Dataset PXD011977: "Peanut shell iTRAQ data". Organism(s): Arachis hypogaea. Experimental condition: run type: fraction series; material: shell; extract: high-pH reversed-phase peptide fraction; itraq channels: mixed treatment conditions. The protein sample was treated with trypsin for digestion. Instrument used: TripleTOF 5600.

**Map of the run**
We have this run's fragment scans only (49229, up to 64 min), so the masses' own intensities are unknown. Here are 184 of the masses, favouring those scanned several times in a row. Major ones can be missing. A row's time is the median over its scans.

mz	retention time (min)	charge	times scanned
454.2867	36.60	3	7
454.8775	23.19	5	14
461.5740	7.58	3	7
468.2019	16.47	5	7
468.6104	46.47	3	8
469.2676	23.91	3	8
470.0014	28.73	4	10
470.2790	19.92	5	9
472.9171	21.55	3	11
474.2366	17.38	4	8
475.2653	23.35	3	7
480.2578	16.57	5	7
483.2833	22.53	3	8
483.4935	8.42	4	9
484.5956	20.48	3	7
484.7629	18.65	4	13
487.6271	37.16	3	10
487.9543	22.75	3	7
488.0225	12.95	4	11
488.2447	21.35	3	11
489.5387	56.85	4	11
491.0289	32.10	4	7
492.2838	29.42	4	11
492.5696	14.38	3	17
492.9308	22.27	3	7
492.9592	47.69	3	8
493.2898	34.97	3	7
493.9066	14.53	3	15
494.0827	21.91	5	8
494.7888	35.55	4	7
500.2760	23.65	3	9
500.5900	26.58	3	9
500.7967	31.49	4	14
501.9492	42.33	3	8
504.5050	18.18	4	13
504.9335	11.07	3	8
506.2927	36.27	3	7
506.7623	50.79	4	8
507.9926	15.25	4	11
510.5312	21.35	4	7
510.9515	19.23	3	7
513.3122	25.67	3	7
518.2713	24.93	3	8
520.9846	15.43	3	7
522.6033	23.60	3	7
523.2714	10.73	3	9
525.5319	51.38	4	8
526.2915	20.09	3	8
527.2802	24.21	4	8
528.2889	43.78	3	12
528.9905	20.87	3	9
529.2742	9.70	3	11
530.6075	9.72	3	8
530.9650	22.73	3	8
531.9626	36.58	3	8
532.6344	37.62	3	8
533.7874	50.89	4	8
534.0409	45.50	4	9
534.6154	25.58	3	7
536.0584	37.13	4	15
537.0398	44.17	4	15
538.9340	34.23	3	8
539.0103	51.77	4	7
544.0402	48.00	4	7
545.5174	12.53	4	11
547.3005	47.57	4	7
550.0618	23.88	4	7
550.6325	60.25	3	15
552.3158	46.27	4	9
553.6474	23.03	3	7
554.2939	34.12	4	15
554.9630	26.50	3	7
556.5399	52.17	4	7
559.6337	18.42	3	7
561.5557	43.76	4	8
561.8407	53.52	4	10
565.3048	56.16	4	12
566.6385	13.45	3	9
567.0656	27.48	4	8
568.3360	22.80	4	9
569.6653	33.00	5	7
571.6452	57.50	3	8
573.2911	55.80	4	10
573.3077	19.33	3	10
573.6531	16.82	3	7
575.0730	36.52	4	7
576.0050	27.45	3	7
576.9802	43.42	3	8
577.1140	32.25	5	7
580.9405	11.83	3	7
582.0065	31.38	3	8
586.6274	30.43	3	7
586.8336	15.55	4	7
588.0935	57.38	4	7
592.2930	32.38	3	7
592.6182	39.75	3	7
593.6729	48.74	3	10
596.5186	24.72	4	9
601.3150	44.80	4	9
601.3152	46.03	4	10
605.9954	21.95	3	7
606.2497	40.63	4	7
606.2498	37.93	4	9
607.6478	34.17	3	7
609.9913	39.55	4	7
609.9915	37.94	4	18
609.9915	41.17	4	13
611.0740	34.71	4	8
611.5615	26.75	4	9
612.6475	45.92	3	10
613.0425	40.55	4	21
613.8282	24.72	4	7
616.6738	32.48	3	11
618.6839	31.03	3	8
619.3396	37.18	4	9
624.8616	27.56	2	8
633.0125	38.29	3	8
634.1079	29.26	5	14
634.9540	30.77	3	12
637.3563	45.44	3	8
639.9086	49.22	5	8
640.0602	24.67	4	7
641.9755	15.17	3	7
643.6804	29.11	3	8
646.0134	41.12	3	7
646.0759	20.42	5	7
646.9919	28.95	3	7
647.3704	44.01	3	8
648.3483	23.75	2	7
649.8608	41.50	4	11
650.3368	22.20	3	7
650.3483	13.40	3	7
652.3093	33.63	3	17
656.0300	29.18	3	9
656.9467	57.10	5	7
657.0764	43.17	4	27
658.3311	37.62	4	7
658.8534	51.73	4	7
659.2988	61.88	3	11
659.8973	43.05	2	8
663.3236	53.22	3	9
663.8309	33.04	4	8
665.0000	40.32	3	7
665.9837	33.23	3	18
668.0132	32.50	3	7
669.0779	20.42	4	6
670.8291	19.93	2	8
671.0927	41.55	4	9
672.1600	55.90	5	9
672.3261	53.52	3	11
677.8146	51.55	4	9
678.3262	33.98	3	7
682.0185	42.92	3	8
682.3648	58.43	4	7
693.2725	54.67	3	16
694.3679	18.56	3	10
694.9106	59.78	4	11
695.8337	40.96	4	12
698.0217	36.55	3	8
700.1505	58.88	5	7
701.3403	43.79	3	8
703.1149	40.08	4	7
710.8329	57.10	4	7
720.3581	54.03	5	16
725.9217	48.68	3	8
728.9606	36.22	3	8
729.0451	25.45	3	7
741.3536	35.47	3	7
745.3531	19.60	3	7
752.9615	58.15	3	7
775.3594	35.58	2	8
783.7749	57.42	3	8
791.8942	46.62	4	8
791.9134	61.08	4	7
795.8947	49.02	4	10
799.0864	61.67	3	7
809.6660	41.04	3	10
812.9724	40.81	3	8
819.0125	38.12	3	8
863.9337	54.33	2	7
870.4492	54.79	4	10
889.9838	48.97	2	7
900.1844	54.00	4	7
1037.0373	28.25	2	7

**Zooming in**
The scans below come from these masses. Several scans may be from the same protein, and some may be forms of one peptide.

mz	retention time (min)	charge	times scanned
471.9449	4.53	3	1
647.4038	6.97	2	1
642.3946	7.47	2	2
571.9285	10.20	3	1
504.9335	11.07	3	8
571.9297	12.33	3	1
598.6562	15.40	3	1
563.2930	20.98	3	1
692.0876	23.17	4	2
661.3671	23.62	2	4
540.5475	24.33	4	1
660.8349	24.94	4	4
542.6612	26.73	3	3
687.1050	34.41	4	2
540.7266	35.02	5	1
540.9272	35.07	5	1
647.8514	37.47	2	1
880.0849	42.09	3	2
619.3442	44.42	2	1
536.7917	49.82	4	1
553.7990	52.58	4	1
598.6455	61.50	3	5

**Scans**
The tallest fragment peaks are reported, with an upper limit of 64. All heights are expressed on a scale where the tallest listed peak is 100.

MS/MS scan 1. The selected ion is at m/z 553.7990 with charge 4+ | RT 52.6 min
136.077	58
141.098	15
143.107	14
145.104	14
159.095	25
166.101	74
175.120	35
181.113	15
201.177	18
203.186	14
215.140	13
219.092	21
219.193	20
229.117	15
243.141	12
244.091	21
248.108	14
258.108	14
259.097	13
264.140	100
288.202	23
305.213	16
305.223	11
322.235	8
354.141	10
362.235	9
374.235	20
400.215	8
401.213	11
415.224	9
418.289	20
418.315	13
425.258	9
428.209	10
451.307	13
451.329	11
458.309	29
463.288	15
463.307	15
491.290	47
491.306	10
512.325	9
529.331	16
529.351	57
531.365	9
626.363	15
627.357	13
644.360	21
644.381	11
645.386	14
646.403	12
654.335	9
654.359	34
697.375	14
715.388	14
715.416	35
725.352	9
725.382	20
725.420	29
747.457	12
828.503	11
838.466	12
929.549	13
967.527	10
Top hit: [iTRAQ8plex]-WYALEQSTTLADAGLIR, very strong, 99%
Source protein: Protein SIEVE ELEMENT OCCLUSION B (Ahy_B09g097957, A0A444XQB3)
Fragment assignments: imm. Y 136.077, imm. W 159.095, y1 175.120, int DAG 244.091, int ADA 258.108, y2 288.202, whole tag 305.213, int TLAD 401.213, y4 458.309, a1 463.307, b1 491.290, y5-NH3 512.325, y5 529.351, a2 626.363, y6-NH3 627.357, y6 644.381, b2 654.359, y7 715.416, y8 828.503, y9 929.549, b5 967.527

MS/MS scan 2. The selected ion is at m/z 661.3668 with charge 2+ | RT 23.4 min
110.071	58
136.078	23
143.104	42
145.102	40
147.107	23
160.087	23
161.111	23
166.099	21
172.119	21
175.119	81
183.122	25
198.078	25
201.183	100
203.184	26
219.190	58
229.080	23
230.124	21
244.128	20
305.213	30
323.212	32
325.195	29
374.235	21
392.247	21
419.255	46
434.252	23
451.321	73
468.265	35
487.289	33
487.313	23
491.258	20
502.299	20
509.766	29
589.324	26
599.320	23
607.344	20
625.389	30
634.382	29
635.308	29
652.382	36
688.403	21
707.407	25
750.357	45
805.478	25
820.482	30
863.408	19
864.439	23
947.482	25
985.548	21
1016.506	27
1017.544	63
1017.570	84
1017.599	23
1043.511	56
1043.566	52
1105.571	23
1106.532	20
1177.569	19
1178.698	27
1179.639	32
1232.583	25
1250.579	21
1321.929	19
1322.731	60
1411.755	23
Top hit: [iTRAQ8plex]-SELSVLVDR, strong, 90%
Source protein: Alpha-mannosidase (Ahy_A01g003960, A0A445EUB7)
Fragment assignments: y1 175.119, whole tag 305.213, b1 392.247, y4 502.299, b3 634.382, p-H2O 2+ 652.382, y6 688.403, b5 820.482

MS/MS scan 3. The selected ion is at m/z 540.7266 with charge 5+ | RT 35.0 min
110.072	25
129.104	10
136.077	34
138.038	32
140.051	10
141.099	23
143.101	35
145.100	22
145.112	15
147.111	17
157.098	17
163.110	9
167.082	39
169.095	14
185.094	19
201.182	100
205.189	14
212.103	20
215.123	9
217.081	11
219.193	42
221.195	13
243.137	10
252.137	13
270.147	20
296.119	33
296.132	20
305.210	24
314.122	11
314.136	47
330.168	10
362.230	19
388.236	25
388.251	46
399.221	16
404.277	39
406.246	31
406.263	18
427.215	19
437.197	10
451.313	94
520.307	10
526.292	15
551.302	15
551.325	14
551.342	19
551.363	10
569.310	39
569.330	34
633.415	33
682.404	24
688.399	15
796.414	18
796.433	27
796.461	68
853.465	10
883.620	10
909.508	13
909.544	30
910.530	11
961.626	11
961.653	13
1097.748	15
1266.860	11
Top hit: [iTRAQ8plex]-TYLNLPSEIVPATLK[iTRAQ8plex]K[iTRAQ8plex], very strong, 99%
Source protein: Plectin/eS10 N-terminal domain-containing protein (Ahy_A03g012680, A0A445DU58)
Fragment assignments: imm. Y 136.077, int PAT-H2O 252.137, int PAT 270.147, int PSE-H2O 296.119, whole tag 305.210, int PSE 314.136, int SEI 330.168, b1 406.263, int LPSE 427.215, y1 451.313, int PSEIV 526.292, b2-H2O 551.302, b2 569.330, y6 2+ 633.415, b3 682.404, b4 796.461, y2 883.620, b5 909.544, y4 1097.748

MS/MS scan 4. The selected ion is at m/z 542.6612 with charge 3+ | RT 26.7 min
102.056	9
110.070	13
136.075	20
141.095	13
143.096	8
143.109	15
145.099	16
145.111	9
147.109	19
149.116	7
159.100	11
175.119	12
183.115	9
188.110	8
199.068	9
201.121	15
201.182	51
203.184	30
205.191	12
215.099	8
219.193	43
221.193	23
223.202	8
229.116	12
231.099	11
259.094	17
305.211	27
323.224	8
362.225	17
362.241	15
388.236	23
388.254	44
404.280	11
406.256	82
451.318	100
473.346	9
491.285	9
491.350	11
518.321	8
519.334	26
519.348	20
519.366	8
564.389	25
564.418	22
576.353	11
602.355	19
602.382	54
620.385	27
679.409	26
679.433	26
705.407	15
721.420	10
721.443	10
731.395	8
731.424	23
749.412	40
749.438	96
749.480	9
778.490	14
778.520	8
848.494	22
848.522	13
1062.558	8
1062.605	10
Top hit: [iTRAQ8plex]-TITEVVDLK[iTRAQ8plex], very strong, 99%
Source protein: Legume lectin domain-containing protein (Ahy_A09g041435, A0A445BCS5)
Fragment assignments: imm. E 102.056, int EV-CO 201.121, int VD 215.099, int EV 229.116, int TE 231.099, whole tag 305.211, b1 406.256, y1 451.318, a2 491.350, b2 519.348, y2 564.389, y8-NH3 2+ 602.355, b3-H2O 602.382, b3 620.385, y3 679.433, a4 721.443, b4-H2O 731.424, b4 749.438, y4 778.490, b5 848.494, b7 1062.605

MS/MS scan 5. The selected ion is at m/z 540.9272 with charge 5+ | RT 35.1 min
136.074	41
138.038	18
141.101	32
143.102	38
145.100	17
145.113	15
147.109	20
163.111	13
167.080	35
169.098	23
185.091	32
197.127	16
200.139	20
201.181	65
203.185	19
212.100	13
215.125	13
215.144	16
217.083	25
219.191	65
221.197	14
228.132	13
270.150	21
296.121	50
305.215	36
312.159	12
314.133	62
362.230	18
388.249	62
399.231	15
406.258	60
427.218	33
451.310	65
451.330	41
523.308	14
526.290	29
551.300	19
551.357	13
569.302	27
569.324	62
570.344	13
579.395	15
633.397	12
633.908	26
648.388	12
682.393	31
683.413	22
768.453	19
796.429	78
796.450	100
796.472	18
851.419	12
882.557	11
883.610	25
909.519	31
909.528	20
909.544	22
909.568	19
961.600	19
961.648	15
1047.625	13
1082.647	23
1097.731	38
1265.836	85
Top hit: [iTRAQ8plex]-TYLNLPSEIVPATLK[iTRAQ8plex]K[iTRAQ8plex] at M+1, very strong, 99%
Source protein: Plectin/eS10 N-terminal domain-containing protein (Ahy_A03g012680, A0A445DU58)
Fragment assignments: imm. Y 136.074, int PSE-H2O 296.121, whole tag 305.215, int PSE 314.133, b1 406.258, int LPSE 427.218, y1 451.310, int PSEIV 526.290, b2-H2O 551.300, b2 569.324, y6 2+ 633.397, y6 2+ iso1 633.908, b3 682.393, a4 768.453, b4 796.450, y2 883.610, b5 909.528, y4 1097.731, y6 1265.836

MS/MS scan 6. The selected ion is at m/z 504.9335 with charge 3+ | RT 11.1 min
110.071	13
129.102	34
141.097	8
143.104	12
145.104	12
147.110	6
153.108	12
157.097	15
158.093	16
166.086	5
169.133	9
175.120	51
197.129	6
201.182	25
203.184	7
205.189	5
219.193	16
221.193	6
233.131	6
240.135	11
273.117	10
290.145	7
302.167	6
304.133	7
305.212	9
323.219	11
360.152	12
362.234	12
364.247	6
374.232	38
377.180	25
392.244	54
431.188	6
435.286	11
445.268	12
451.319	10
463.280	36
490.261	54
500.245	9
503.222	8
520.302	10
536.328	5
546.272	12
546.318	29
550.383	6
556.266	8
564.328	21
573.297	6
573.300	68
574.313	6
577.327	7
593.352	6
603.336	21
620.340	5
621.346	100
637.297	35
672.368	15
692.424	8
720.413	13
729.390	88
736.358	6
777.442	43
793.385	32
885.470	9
Top hit: [iTRAQ8plex]-SATGVGVM[Oxidation]LSDR, very strong, 99%
Source protein: S-(hydroxymethyl)glutathione dehydrogenase (Ahy_A06g027814, A0A445CPZ0)
Fragment assignments: int GV-CO 129.102, int GV 157.097, y1-NH3 158.093, y1 175.120, y2-NH3 273.117, y2 290.145, int GVM[Oxidation] 304.133, whole tag 305.212, y3-NH3 360.152, a1 364.247, y3 377.180, b1 392.244, a2 435.286, b2-H2O 445.268, b2 463.280, y4 490.261, a3 536.328, b3-H2O 546.318, b3 564.328, y5-CH4SO 573.297, a4 593.352, b4-H2O 603.336, b4 621.346, y5 637.297, y6-CH4SO 672.368, a5 692.424, b5 720.413, y7-CH4SO 729.390, y6 736.358, b6 777.442, y7 793.385, y9-CH4SO 885.470

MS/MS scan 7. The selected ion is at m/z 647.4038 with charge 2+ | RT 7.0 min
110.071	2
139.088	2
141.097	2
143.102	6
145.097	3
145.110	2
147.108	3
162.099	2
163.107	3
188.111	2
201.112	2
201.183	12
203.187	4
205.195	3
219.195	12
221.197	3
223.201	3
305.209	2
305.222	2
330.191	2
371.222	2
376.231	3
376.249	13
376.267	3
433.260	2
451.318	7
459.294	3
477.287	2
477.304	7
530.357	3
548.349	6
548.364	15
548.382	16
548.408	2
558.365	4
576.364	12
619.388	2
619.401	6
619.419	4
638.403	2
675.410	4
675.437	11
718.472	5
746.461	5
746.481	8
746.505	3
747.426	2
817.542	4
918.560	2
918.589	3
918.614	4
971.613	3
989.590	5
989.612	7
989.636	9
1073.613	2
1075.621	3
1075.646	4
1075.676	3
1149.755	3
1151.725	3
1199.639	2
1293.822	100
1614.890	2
Top hit: [iTRAQ8plex]-ATVVAPK[iTRAQ8plex], very strong, 99%
Source protein: 20 kDa chaperonin, chloroplastic (Ahy_A03g013724, A0A445DW27)
Fragment assignments: whole tag 305.209, int TVVA 371.222, b1 376.249, y1 451.318, b2-H2O 459.294, b2 477.304, y2-H2O 530.357, y2 548.364, b3-H2O 558.365, b3 576.364, y3 619.401, p-H2O 2+ 638.403, b4 675.437, y4 718.472, b5 746.481, y5 817.542, y6 918.589, p 1293.822

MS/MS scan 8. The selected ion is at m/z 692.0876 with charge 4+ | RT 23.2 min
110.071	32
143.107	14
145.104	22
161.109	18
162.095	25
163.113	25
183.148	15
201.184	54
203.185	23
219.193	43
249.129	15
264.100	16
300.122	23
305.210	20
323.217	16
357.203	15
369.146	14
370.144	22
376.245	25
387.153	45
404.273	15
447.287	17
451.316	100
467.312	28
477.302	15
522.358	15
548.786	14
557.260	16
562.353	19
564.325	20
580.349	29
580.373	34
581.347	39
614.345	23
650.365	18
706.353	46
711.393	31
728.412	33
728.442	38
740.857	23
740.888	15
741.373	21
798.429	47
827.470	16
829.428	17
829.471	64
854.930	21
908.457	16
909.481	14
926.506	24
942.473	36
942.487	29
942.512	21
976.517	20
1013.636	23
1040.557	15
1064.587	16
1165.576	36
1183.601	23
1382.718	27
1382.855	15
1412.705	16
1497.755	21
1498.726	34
Top hit: [iTRAQ8plex]-ATHVNDPGSIDSPLMQSMEK[iTRAQ8plex], very strong, 99%
Source protein: BolA-like protein (Ahy_A02g009283, A0A445EGT2)
Fragment assignments: imm. H 110.071, int DSP 300.122, whole tag 305.210, b4 2+ 357.203, b1 376.245, y1 451.316, b2 477.302, b8 2+ 548.786, y2-H2O 562.353, y2 580.349, b3 614.345, b11 2+ 706.353, y3 711.393, b12-H2O 2+ 740.857, b12-NH3 2+ 741.373, y4 798.429, b5 827.470, b14 2+ 854.930, y5-H2O 908.457, y5-NH3 909.481, y5 926.506, b6 942.487, b9-H2O 1165.576, b9 1183.601, b12 1498.726

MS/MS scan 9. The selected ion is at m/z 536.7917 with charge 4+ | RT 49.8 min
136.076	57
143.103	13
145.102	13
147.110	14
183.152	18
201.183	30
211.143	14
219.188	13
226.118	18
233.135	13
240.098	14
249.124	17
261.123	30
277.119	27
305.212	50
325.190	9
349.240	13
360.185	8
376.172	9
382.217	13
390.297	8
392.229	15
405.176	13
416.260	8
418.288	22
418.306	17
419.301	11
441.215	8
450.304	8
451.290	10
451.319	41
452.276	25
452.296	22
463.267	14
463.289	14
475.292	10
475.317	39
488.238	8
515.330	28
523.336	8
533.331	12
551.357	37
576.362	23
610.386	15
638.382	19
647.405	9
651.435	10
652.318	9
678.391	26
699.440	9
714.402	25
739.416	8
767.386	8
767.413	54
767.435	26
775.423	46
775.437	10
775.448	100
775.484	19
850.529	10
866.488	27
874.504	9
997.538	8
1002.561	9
Top hit: [iTRAQ8plex]-LGYEVFEQVPYVQLR, very strong, 99%
Source protein: Outer envelope pore protein (Ahy_A08g037776, A0A445BRU6)
Fragment assignments: imm. Y 136.076, whole tag 305.212, int QVP 325.190, int VPY 360.185, a1 390.297, int FEQ 405.176, y3 416.260, b1 418.288, b2 475.317, y4 515.330, a3 610.386, b3 638.382, y5 678.391, a4 739.416, b4 767.435, y6 775.448, b5 866.488, y7 874.504, y8 1002.561

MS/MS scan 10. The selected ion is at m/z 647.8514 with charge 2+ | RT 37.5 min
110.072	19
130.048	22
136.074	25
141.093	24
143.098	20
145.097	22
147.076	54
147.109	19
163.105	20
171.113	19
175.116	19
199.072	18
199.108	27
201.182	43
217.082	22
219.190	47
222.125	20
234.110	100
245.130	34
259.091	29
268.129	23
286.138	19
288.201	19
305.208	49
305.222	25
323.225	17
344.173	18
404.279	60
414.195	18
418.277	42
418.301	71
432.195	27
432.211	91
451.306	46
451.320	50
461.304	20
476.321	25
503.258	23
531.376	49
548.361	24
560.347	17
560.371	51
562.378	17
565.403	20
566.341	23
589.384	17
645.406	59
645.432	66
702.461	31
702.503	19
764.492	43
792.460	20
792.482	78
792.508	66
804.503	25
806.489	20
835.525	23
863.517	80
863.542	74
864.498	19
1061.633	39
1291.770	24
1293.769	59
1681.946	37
Top hit: [iTRAQ8plex]-LLNFAPTSQ, very strong, 99%
Source protein: Cystatin domain-containing protein (Ahy_B03g068738, A0A445AB69)
Fragment assignments: y1-NH3 130.048, y1 147.076, y2-NH3 217.082, y2 234.110, int PTS-H2O 268.129, int PTS 286.138, y4-H2O 414.195, b1 418.301, y4 432.211, y5 503.258, b2 531.376, b3 645.432, a4 764.492, b4 792.482, b5 863.517, b7 1061.633

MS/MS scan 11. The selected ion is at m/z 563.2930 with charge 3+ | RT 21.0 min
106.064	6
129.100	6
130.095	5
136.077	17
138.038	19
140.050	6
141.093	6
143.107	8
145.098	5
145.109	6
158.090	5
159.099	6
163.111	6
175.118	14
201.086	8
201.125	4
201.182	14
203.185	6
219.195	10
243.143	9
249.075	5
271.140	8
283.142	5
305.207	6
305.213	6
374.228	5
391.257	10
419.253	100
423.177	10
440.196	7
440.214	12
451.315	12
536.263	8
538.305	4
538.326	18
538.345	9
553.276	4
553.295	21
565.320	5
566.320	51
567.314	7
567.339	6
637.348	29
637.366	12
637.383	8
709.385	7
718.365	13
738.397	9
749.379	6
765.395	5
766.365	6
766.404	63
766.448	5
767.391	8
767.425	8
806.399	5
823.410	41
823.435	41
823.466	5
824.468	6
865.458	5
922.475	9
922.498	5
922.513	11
Top hit: [iTRAQ8plex]-FQWGIDAFPFR, very strong, 98%
Source protein: Protein SIEVE ELEMENT OCCLUSION B (Ahy_B09g097957, A0A444XQB3)
Fragment assignments: y1-NH3 158.090, y1 175.118, whole tag 305.213, y3 419.253, y4 566.320, y4 iso1 567.314, y5 637.348, b3-NH3 749.379, b3 766.404, b4-NH3 806.399, b4 823.435, y7 865.458, y8 922.475

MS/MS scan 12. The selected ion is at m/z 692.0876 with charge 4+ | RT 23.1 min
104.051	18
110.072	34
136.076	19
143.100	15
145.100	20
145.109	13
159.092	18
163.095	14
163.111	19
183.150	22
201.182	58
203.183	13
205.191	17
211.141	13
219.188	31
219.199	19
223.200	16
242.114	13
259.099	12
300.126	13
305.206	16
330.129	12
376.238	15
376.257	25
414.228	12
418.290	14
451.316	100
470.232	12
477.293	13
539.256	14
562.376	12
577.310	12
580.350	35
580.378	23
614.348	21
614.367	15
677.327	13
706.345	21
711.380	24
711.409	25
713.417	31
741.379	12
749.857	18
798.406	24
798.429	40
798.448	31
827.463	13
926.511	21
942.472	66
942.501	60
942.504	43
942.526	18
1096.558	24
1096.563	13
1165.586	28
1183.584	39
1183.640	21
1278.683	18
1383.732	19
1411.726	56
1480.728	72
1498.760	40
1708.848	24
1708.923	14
Same precursor as scan 8 and at about the same time. The peaks in common include scan 8's b6, b9, b11 2+, y1, y2, y3, y4 and y5.
Top hit: [iTRAQ8plex]-ATHVNDPGSIDSPLMQSMEK[iTRAQ8plex], very strong, 99%
Source protein: BolA-like protein (Ahy_A02g009283, A0A445EGT2)
Fragment assignments: imm. M 104.051, imm. H 110.072, int PL-CO 183.150, int PL 211.141, int PGS 242.114, whole tag 305.206, b1 376.257, b5 2+ 414.228, y1 451.316, b2 477.293, y7-NH3 2+ 577.310, y2 580.350, b3 614.348, b11 2+ 706.345, y3 711.409, b4 713.417, b12-NH3 2+ 741.379, b12 2+ 749.857, b13 2+ 798.406, y4 798.429, b5 827.463, y5 926.511, b6 942.501, b8 1096.563, b9-H2O 1165.586, b9 1183.584, b10-H2O 1278.683, b11 1411.726, b12-H2O 1480.728, b12 1498.760, b14 1708.848

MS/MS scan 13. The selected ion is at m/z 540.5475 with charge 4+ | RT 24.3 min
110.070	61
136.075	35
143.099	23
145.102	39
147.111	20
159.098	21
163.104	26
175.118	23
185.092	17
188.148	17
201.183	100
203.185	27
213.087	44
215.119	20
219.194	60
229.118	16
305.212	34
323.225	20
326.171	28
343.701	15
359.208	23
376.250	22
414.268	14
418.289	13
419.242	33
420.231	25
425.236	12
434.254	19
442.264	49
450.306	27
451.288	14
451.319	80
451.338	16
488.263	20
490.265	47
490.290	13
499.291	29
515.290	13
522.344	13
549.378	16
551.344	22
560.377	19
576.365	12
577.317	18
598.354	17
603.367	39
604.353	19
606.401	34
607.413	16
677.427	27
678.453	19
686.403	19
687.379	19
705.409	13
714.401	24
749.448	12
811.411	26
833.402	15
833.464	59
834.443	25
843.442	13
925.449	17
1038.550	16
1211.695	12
Top hit: [iTRAQ8plex]-HGVVPDIVINPHAFPSR, strong, 90%
Source protein: DNA-directed RNA polymerase subunit beta (Ahy_B10g104612, A0A444X610)
Fragment assignments: imm. H 110.070, y1 175.118, whole tag 305.212, int PDI 326.171, y3 359.208, a1 414.268, int VPDI 425.236, b1 442.264, y13 3+ 488.263, b2 499.291, y5 577.317, b3 598.354, b11-H2O 2+ 714.401, y7 811.411, y8 925.449, y9 1038.550

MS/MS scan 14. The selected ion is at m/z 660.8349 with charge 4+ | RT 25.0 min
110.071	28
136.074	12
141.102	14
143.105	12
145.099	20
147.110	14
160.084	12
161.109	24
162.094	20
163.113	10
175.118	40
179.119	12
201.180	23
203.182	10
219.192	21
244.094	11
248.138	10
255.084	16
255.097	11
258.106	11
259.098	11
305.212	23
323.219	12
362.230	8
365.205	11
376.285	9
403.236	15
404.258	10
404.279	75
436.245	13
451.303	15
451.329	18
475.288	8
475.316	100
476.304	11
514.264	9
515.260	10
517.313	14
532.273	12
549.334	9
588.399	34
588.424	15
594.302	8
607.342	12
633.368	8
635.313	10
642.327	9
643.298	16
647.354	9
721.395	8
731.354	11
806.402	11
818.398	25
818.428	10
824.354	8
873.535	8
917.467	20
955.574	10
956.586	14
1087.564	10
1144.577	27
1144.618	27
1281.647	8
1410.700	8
Top hit: [iTRAQ8plex]-VALAVDQTQEHGGLVSAQEVER, very strong, 99%
Source protein: Glycosyltransferase (DS421_19g635310, A0A6B9V2A3)
Fragment assignments: imm. H 110.071, y1 175.118, int DQ 244.094, int QE 258.106, whole tag 305.212, a1 376.285, y3 403.236, b1 404.279, b2 475.316, y4-H2O 514.264, y4 532.273, b3 588.399, y5-H2O 642.327, y5-NH3 643.298, y6 731.354, y7 818.398, b6 873.535, y8 917.467, y10 1087.564, y11 1144.577, y12 1281.647, y13 1410.700

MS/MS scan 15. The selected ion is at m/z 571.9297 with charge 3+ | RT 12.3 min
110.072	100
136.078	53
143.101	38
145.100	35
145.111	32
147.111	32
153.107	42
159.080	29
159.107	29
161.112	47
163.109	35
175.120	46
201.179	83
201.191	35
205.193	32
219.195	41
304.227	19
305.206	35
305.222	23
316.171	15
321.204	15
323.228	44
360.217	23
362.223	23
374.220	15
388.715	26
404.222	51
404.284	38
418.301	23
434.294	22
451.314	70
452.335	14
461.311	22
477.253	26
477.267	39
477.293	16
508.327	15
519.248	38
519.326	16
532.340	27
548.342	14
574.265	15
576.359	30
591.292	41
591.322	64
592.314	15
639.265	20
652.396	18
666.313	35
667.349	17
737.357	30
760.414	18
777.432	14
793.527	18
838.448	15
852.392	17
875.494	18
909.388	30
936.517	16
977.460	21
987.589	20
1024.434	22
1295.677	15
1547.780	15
Top hit: [iTRAQ8plex]-GDNVN[Deamidated]GDAFDAASR, strong, 85%; anything else, very weak, 15%
Source protein: Phospho-2-dehydro-3-deoxyheptonate aldolase (Ahy_A10g050833, A0A445BAL3)
Fragment assignments: y1 175.120, whole tag 305.206, y3-NH3 316.171, b1 362.223, y4 404.222, b2 477.267, y5 519.248, b3-NH3 574.265, b3 591.292, y6 666.313, y7 737.357, y8 852.392, y9 909.388, b7 977.460, y10 1024.434

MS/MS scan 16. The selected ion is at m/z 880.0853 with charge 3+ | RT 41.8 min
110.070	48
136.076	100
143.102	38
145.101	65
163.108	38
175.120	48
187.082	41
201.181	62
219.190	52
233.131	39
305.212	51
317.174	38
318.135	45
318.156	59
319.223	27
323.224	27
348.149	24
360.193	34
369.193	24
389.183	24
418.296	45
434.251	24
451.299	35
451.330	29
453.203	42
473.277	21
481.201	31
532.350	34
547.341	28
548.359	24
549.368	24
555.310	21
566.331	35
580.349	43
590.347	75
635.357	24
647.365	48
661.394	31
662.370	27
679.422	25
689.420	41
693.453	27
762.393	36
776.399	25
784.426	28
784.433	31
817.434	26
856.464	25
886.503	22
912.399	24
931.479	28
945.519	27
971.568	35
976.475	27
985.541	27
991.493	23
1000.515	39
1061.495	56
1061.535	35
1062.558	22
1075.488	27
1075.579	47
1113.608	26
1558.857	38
Top hit: no reliable match

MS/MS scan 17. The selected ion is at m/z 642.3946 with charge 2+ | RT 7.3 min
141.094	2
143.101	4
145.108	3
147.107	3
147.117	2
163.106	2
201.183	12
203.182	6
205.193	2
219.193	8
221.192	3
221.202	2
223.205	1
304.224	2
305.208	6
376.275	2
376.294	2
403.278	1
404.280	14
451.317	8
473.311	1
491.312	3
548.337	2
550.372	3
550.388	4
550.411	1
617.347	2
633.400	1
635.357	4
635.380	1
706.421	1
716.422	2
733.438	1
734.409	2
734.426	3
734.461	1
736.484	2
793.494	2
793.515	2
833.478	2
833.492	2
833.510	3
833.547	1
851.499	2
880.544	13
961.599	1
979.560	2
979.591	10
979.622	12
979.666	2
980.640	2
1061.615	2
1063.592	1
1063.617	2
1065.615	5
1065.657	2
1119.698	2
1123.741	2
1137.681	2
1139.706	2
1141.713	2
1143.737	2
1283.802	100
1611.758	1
Top hit: [iTRAQ8plex]-VSGSVVK[iTRAQ8plex], very strong, 99%
Source protein: Legume lectin domain-containing protein (Ahy_A09g041435, A0A445BCS5)
Fragment assignments: whole tag 305.208, a1 376.294, b1 404.280, y1 451.317, b2-H2O 473.311, b2 491.312, b3 548.337, y2 550.388, b4-H2O 617.347, p-H2O 2+ 633.400, b4 635.357, b5-H2O 716.422, b5 734.426, y4 736.484, y5 793.515, b6 833.510, y6 880.544, p 1283.802

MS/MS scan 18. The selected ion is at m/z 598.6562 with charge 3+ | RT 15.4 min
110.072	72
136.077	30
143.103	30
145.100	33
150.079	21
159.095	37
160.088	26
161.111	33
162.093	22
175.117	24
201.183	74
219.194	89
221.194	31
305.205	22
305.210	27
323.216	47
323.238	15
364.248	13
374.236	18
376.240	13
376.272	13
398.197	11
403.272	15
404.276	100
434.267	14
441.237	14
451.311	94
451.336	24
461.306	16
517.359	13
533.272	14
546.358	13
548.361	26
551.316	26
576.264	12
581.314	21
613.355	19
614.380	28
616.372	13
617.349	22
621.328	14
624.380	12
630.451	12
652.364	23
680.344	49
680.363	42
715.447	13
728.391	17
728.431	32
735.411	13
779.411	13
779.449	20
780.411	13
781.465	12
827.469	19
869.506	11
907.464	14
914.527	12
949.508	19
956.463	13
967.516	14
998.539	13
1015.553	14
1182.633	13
Top hit: [iTRAQ8plex]-VM[Oxidation]EVTSVNYK[iTRAQ8plex], very strong, 99%
Source protein: Protein SIEVE ELEMENT OCCLUSION B (Ahy_B09g097957, A0A444XQB3)
Fragment assignments: imm. Y 136.077, whole tag 305.210, a1 376.272, b1 404.276, y1 451.311, b2 551.316, y8-H2O 2+ 613.355, y2 614.380, a3 652.364, b3 680.363, y3 728.431, b4 779.411, b4 iso1 780.411, y4 827.469, y5 914.527, b6-H2O 949.508, b6 967.516, y6-NH3 998.539, y6 1015.553

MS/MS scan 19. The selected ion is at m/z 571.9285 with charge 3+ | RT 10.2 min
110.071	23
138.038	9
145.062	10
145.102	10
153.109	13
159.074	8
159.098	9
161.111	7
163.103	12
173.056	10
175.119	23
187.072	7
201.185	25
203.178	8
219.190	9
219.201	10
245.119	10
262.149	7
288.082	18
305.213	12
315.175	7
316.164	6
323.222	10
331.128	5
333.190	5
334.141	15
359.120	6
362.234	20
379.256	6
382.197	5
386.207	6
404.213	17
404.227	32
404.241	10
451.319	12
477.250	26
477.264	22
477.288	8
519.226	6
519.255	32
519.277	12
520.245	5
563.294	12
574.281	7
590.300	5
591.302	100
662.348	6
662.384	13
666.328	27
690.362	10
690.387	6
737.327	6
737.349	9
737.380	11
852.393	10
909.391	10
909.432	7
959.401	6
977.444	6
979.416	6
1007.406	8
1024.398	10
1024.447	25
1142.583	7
The same precursor as scan 15, but 2 min earlier. The peaks in common include that scan's y1, y4, y5, y6, y7, y8, y9 and y10.
Top hit: [iTRAQ8plex]-GDNVN[Deamidated]GDAFDAASR, strong, 95%
Source protein: Phospho-2-dehydro-3-deoxyheptonate aldolase (Ahy_A10g050833, A0A445BAL3)
Fragment assignments: int N[Deamidated]G-CO 145.062, int AS 159.074, int N[Deamidated]G 173.056, y1 175.119, int DA 187.072, y2-NH3 245.119, y2 262.149, int N[Deamidated]GD 288.082, whole tag 305.213, y3-H2O 315.175, y3-NH3 316.164, y3 333.190, int DAF 334.141, int N[Deamidated]GDA 359.120, b1 362.234, y4-H2O 386.207, y4 404.227, b2 477.264, y5 519.255, a3 563.294, b3-NH3 574.281, b3 591.302, a4 662.384, y6 666.328, b4 690.362, y7 737.349, y8 852.393, y9 909.391, b7-H2O 959.401, b7 977.444, y10-NH3 1007.406, y10 1024.447

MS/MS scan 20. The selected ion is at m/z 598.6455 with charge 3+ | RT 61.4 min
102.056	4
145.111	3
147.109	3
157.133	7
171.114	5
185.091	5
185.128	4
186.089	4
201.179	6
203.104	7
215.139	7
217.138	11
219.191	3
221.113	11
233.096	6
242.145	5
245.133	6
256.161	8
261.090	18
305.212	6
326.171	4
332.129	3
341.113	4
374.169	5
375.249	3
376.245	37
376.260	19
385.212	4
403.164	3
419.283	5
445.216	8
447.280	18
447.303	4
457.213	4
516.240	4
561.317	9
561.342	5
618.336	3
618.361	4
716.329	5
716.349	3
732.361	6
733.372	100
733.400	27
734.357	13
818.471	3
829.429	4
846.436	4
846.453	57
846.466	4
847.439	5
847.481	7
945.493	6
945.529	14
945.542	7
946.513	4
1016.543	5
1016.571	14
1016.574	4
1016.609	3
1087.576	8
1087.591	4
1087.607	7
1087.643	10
Top hit: [iTRAQ8plex]-AANGDIVAAIMELTT, very strong, 99%
Source protein: NAC-A/B domain-containing protein (Ahy_A06g028770, A0A444YQD3)
Fragment assignments: y1-H2O 102.056, int AI-CO 157.133, int VA 171.114, int AI 185.128, int AN 186.089, y2-H2O 203.104, int LT 215.139, int IM-CO 217.138, y2 221.113, int ME-CO 233.096, int VAA 242.145, int IM 245.133, int AAI 256.161, int ME 261.090, whole tag 305.212, int IME 374.169, b1 376.245, int GDIV 385.212, a2 419.283, y4-H2O 445.216, b2 447.280, b3 561.342, b4 618.361, b5-NH3 716.349, b5 733.372, a6 818.471, b6-NH3 829.429, b6 846.466, b7 945.529, b8 1016.571, b9 1087.607

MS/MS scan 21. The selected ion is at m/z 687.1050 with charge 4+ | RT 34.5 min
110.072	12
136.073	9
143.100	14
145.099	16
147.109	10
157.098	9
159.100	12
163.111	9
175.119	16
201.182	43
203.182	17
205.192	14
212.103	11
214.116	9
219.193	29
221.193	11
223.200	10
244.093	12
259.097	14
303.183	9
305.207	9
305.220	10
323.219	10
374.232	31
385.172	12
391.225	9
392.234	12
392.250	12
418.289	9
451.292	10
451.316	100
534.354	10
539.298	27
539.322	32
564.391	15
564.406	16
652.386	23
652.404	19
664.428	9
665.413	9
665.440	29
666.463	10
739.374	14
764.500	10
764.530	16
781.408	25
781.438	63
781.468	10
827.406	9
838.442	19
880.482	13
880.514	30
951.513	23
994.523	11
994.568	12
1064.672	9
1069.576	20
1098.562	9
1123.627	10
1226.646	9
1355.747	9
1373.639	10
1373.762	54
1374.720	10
Top hit: [iTRAQ8plex]-SFIEVNEEGTEAAAASAVTIK[iTRAQ8plex], very strong, 99%
Source protein: Protein kinase domain-containing protein (Ahy_A07g034302, A0A445CBV1)
Fragment assignments: whole tag 305.220, b1 392.250, y5 2+ 418.289, y1 451.316, b2 539.322, y2 564.406, b3 652.404, y3 665.440, y4 764.530, b4 781.438, b5 880.514, b6 994.568, y8 1064.672, b7 1123.627

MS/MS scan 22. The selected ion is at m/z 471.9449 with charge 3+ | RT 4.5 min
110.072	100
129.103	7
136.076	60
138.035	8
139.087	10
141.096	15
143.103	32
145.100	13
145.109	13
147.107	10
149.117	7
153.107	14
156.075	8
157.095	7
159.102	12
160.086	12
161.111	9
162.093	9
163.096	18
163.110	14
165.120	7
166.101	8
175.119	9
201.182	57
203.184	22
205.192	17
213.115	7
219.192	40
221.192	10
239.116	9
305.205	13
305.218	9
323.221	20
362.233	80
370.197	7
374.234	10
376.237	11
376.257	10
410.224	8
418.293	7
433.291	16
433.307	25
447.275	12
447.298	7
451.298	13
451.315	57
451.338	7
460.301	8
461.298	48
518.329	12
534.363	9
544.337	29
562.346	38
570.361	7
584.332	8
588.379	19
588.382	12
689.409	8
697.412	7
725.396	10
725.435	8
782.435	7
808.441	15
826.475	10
Top hit: [iTRAQ8plex]-GVTYTHK[iTRAQ8plex], very strong, 99%
Source protein: Delta-1-pyrroline-5-carboxylate synthase (Ahy_B04g072623, A0A444ZNE3)
Fragment assignments: imm. H 110.072, imm. Y 136.076, int TH 239.116, whole tag 305.205, b1 362.233, a2 433.307, y1 451.315, b2 461.298, a3 534.363, b3-H2O 544.337, b3 562.346, y2-H2O 570.361, y2 588.379, y3 689.409, a4 697.412, b4 725.396, b5-H2O 808.441, b5 826.475

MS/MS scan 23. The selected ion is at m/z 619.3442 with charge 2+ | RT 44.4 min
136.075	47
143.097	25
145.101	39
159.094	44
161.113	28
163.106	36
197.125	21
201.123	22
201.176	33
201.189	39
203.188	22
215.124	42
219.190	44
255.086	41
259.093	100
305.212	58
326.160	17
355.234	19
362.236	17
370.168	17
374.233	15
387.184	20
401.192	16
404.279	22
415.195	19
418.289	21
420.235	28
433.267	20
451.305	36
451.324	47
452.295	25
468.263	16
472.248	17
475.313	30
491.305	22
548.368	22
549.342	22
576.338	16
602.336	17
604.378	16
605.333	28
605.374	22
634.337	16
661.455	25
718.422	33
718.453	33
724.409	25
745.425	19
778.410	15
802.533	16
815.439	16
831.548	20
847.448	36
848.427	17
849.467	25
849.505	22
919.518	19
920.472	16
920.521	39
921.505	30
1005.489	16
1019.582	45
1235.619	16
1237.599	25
Top hit: [iTRAQ8plex]-VSNIMAVLS, strong, 90%
Source protein: 20 kDa chaperonin, chloroplastic (Ahy_A03g013724, A0A445DW27)
Fragment assignments: y2-H2O 201.123, whole tag 305.212, b1 404.279, b2 491.305, b3 605.374, b4 718.453, b5 849.467, b6 920.521, b7 1019.582

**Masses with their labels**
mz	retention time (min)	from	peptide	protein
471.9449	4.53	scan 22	[iTRAQ8plex]-GVTYTHK[iTRAQ8plex]	Delta-1-pyrroline-5-carboxylate synthase (A0A444ZNE3)
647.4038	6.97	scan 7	[iTRAQ8plex]-ATVVAPK[iTRAQ8plex]	20 kDa chaperonin, chloroplastic (A0A445DW27)
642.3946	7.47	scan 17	[iTRAQ8plex]-VSGSVVK[iTRAQ8plex]	Legume lectin domain-containing protein (A0A445BCS5)
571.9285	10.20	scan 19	[iTRAQ8plex]-GDNVN[Deamidated]GDAFDAASR	Phospho-2-dehydro-3-deoxyheptonate aldolase (A0A445BAL3)
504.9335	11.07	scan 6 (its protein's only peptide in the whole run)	[iTRAQ8plex]-SATGVGVM[Oxidation]LSDR	S-(hydroxymethyl)glutathione dehydrogenase (A0A445CPZ0) (rests on one peptide)
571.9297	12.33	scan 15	[iTRAQ8plex]-GDNVN[Deamidated]GDAFDAASR	Phospho-2-dehydro-3-deoxyheptonate aldolase (A0A445BAL3)
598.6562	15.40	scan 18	[iTRAQ8plex]-VM[Oxidation]EVTSVNYK[iTRAQ8plex]	Protein SIEVE ELEMENT OCCLUSION B (A0A444XQB3)
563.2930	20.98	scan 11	[iTRAQ8plex]-FQWGIDAFPFR	Protein SIEVE ELEMENT OCCLUSION B (A0A444XQB3)
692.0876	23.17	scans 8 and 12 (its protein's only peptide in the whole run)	[iTRAQ8plex]-ATHVNDPGSIDSPLMQSMEK[iTRAQ8plex]	BolA-like protein (A0A445EGT2) (rests on one peptide)
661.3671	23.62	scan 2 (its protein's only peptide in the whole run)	[iTRAQ8plex]-SELSVLVDR	Alpha-mannosidase (A0A445EUB7) (rests on one peptide)
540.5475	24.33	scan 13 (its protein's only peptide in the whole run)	[iTRAQ8plex]-HGVVPDIVINPHAFPSR	DNA-directed RNA polymerase subunit beta (A0A444X610) (rests on one peptide)
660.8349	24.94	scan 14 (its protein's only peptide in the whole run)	[iTRAQ8plex]-VALAVDQTQEHGGLVSAQEVER	Glycosyltransferase (A0A6B9V2A3) (rests on one peptide)
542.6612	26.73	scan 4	[iTRAQ8plex]-TITEVVDLK[iTRAQ8plex]	Legume lectin domain-containing protein (A0A445BCS5)
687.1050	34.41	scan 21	[iTRAQ8plex]-SFIEVNEEGTEAAAASAVTIK[iTRAQ8plex]	Protein kinase domain-containing protein (A0A445CBV1)
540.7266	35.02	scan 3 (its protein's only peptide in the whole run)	[iTRAQ8plex]-TYLNLPSEIVPATLK[iTRAQ8plex]K[iTRAQ8plex]	Plectin/eS10 N-terminal domain-containing protein (A0A445DU58) (rests on one peptide)
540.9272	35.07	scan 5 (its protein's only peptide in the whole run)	[iTRAQ8plex]-TYLNLPSEIVPATLK[iTRAQ8plex]K[iTRAQ8plex] at M+1	Plectin/eS10 N-terminal domain-containing protein (A0A445DU58) (rests on one peptide)
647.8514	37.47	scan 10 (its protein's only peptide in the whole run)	[iTRAQ8plex]-LLNFAPTSQ	Cystatin domain-containing protein (A0A445AB69) (rests on one peptide)
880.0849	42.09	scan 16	unlabelled	-
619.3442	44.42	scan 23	[iTRAQ8plex]-VSNIMAVLS	20 kDa chaperonin, chloroplastic (A0A445DW27)
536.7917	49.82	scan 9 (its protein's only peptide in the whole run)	[iTRAQ8plex]-LGYEVFEQVPYVQLR	Outer envelope pore protein (A0A445BRU6) (rests on one peptide)
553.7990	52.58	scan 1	[iTRAQ8plex]-WYALEQSTTLADAGLIR	Protein SIEVE ELEMENT OCCLUSION B (A0A444XQB3)
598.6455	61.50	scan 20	[iTRAQ8plex]-AANGDIVAAIMELTT	NAC-A/B domain-containing protein (A0A444YQD3)

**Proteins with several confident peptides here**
- Scans 1, 11 and 18: 3 peptides of Protein SIEVE ELEMENT OCCLUSION B (Ahy_B09g097957, A0A444XQB3). These scans cover residues 377-393, 423-433 and 639-648 of its 656 residues.
- Scans 4 and 17: 2 peptides of Legume lectin domain-containing protein (Ahy_A09g041435, A0A445BCS5). These scans cover residues 467-473 and 498-506 of its 558 residues.
- Scans 7 and 23: 2 peptides of 20 kDa chaperonin, chloroplastic (Ahy_A03g013724, A0A445DW27). These scans cover residues 51-57 and 244-252 of its 252 residues.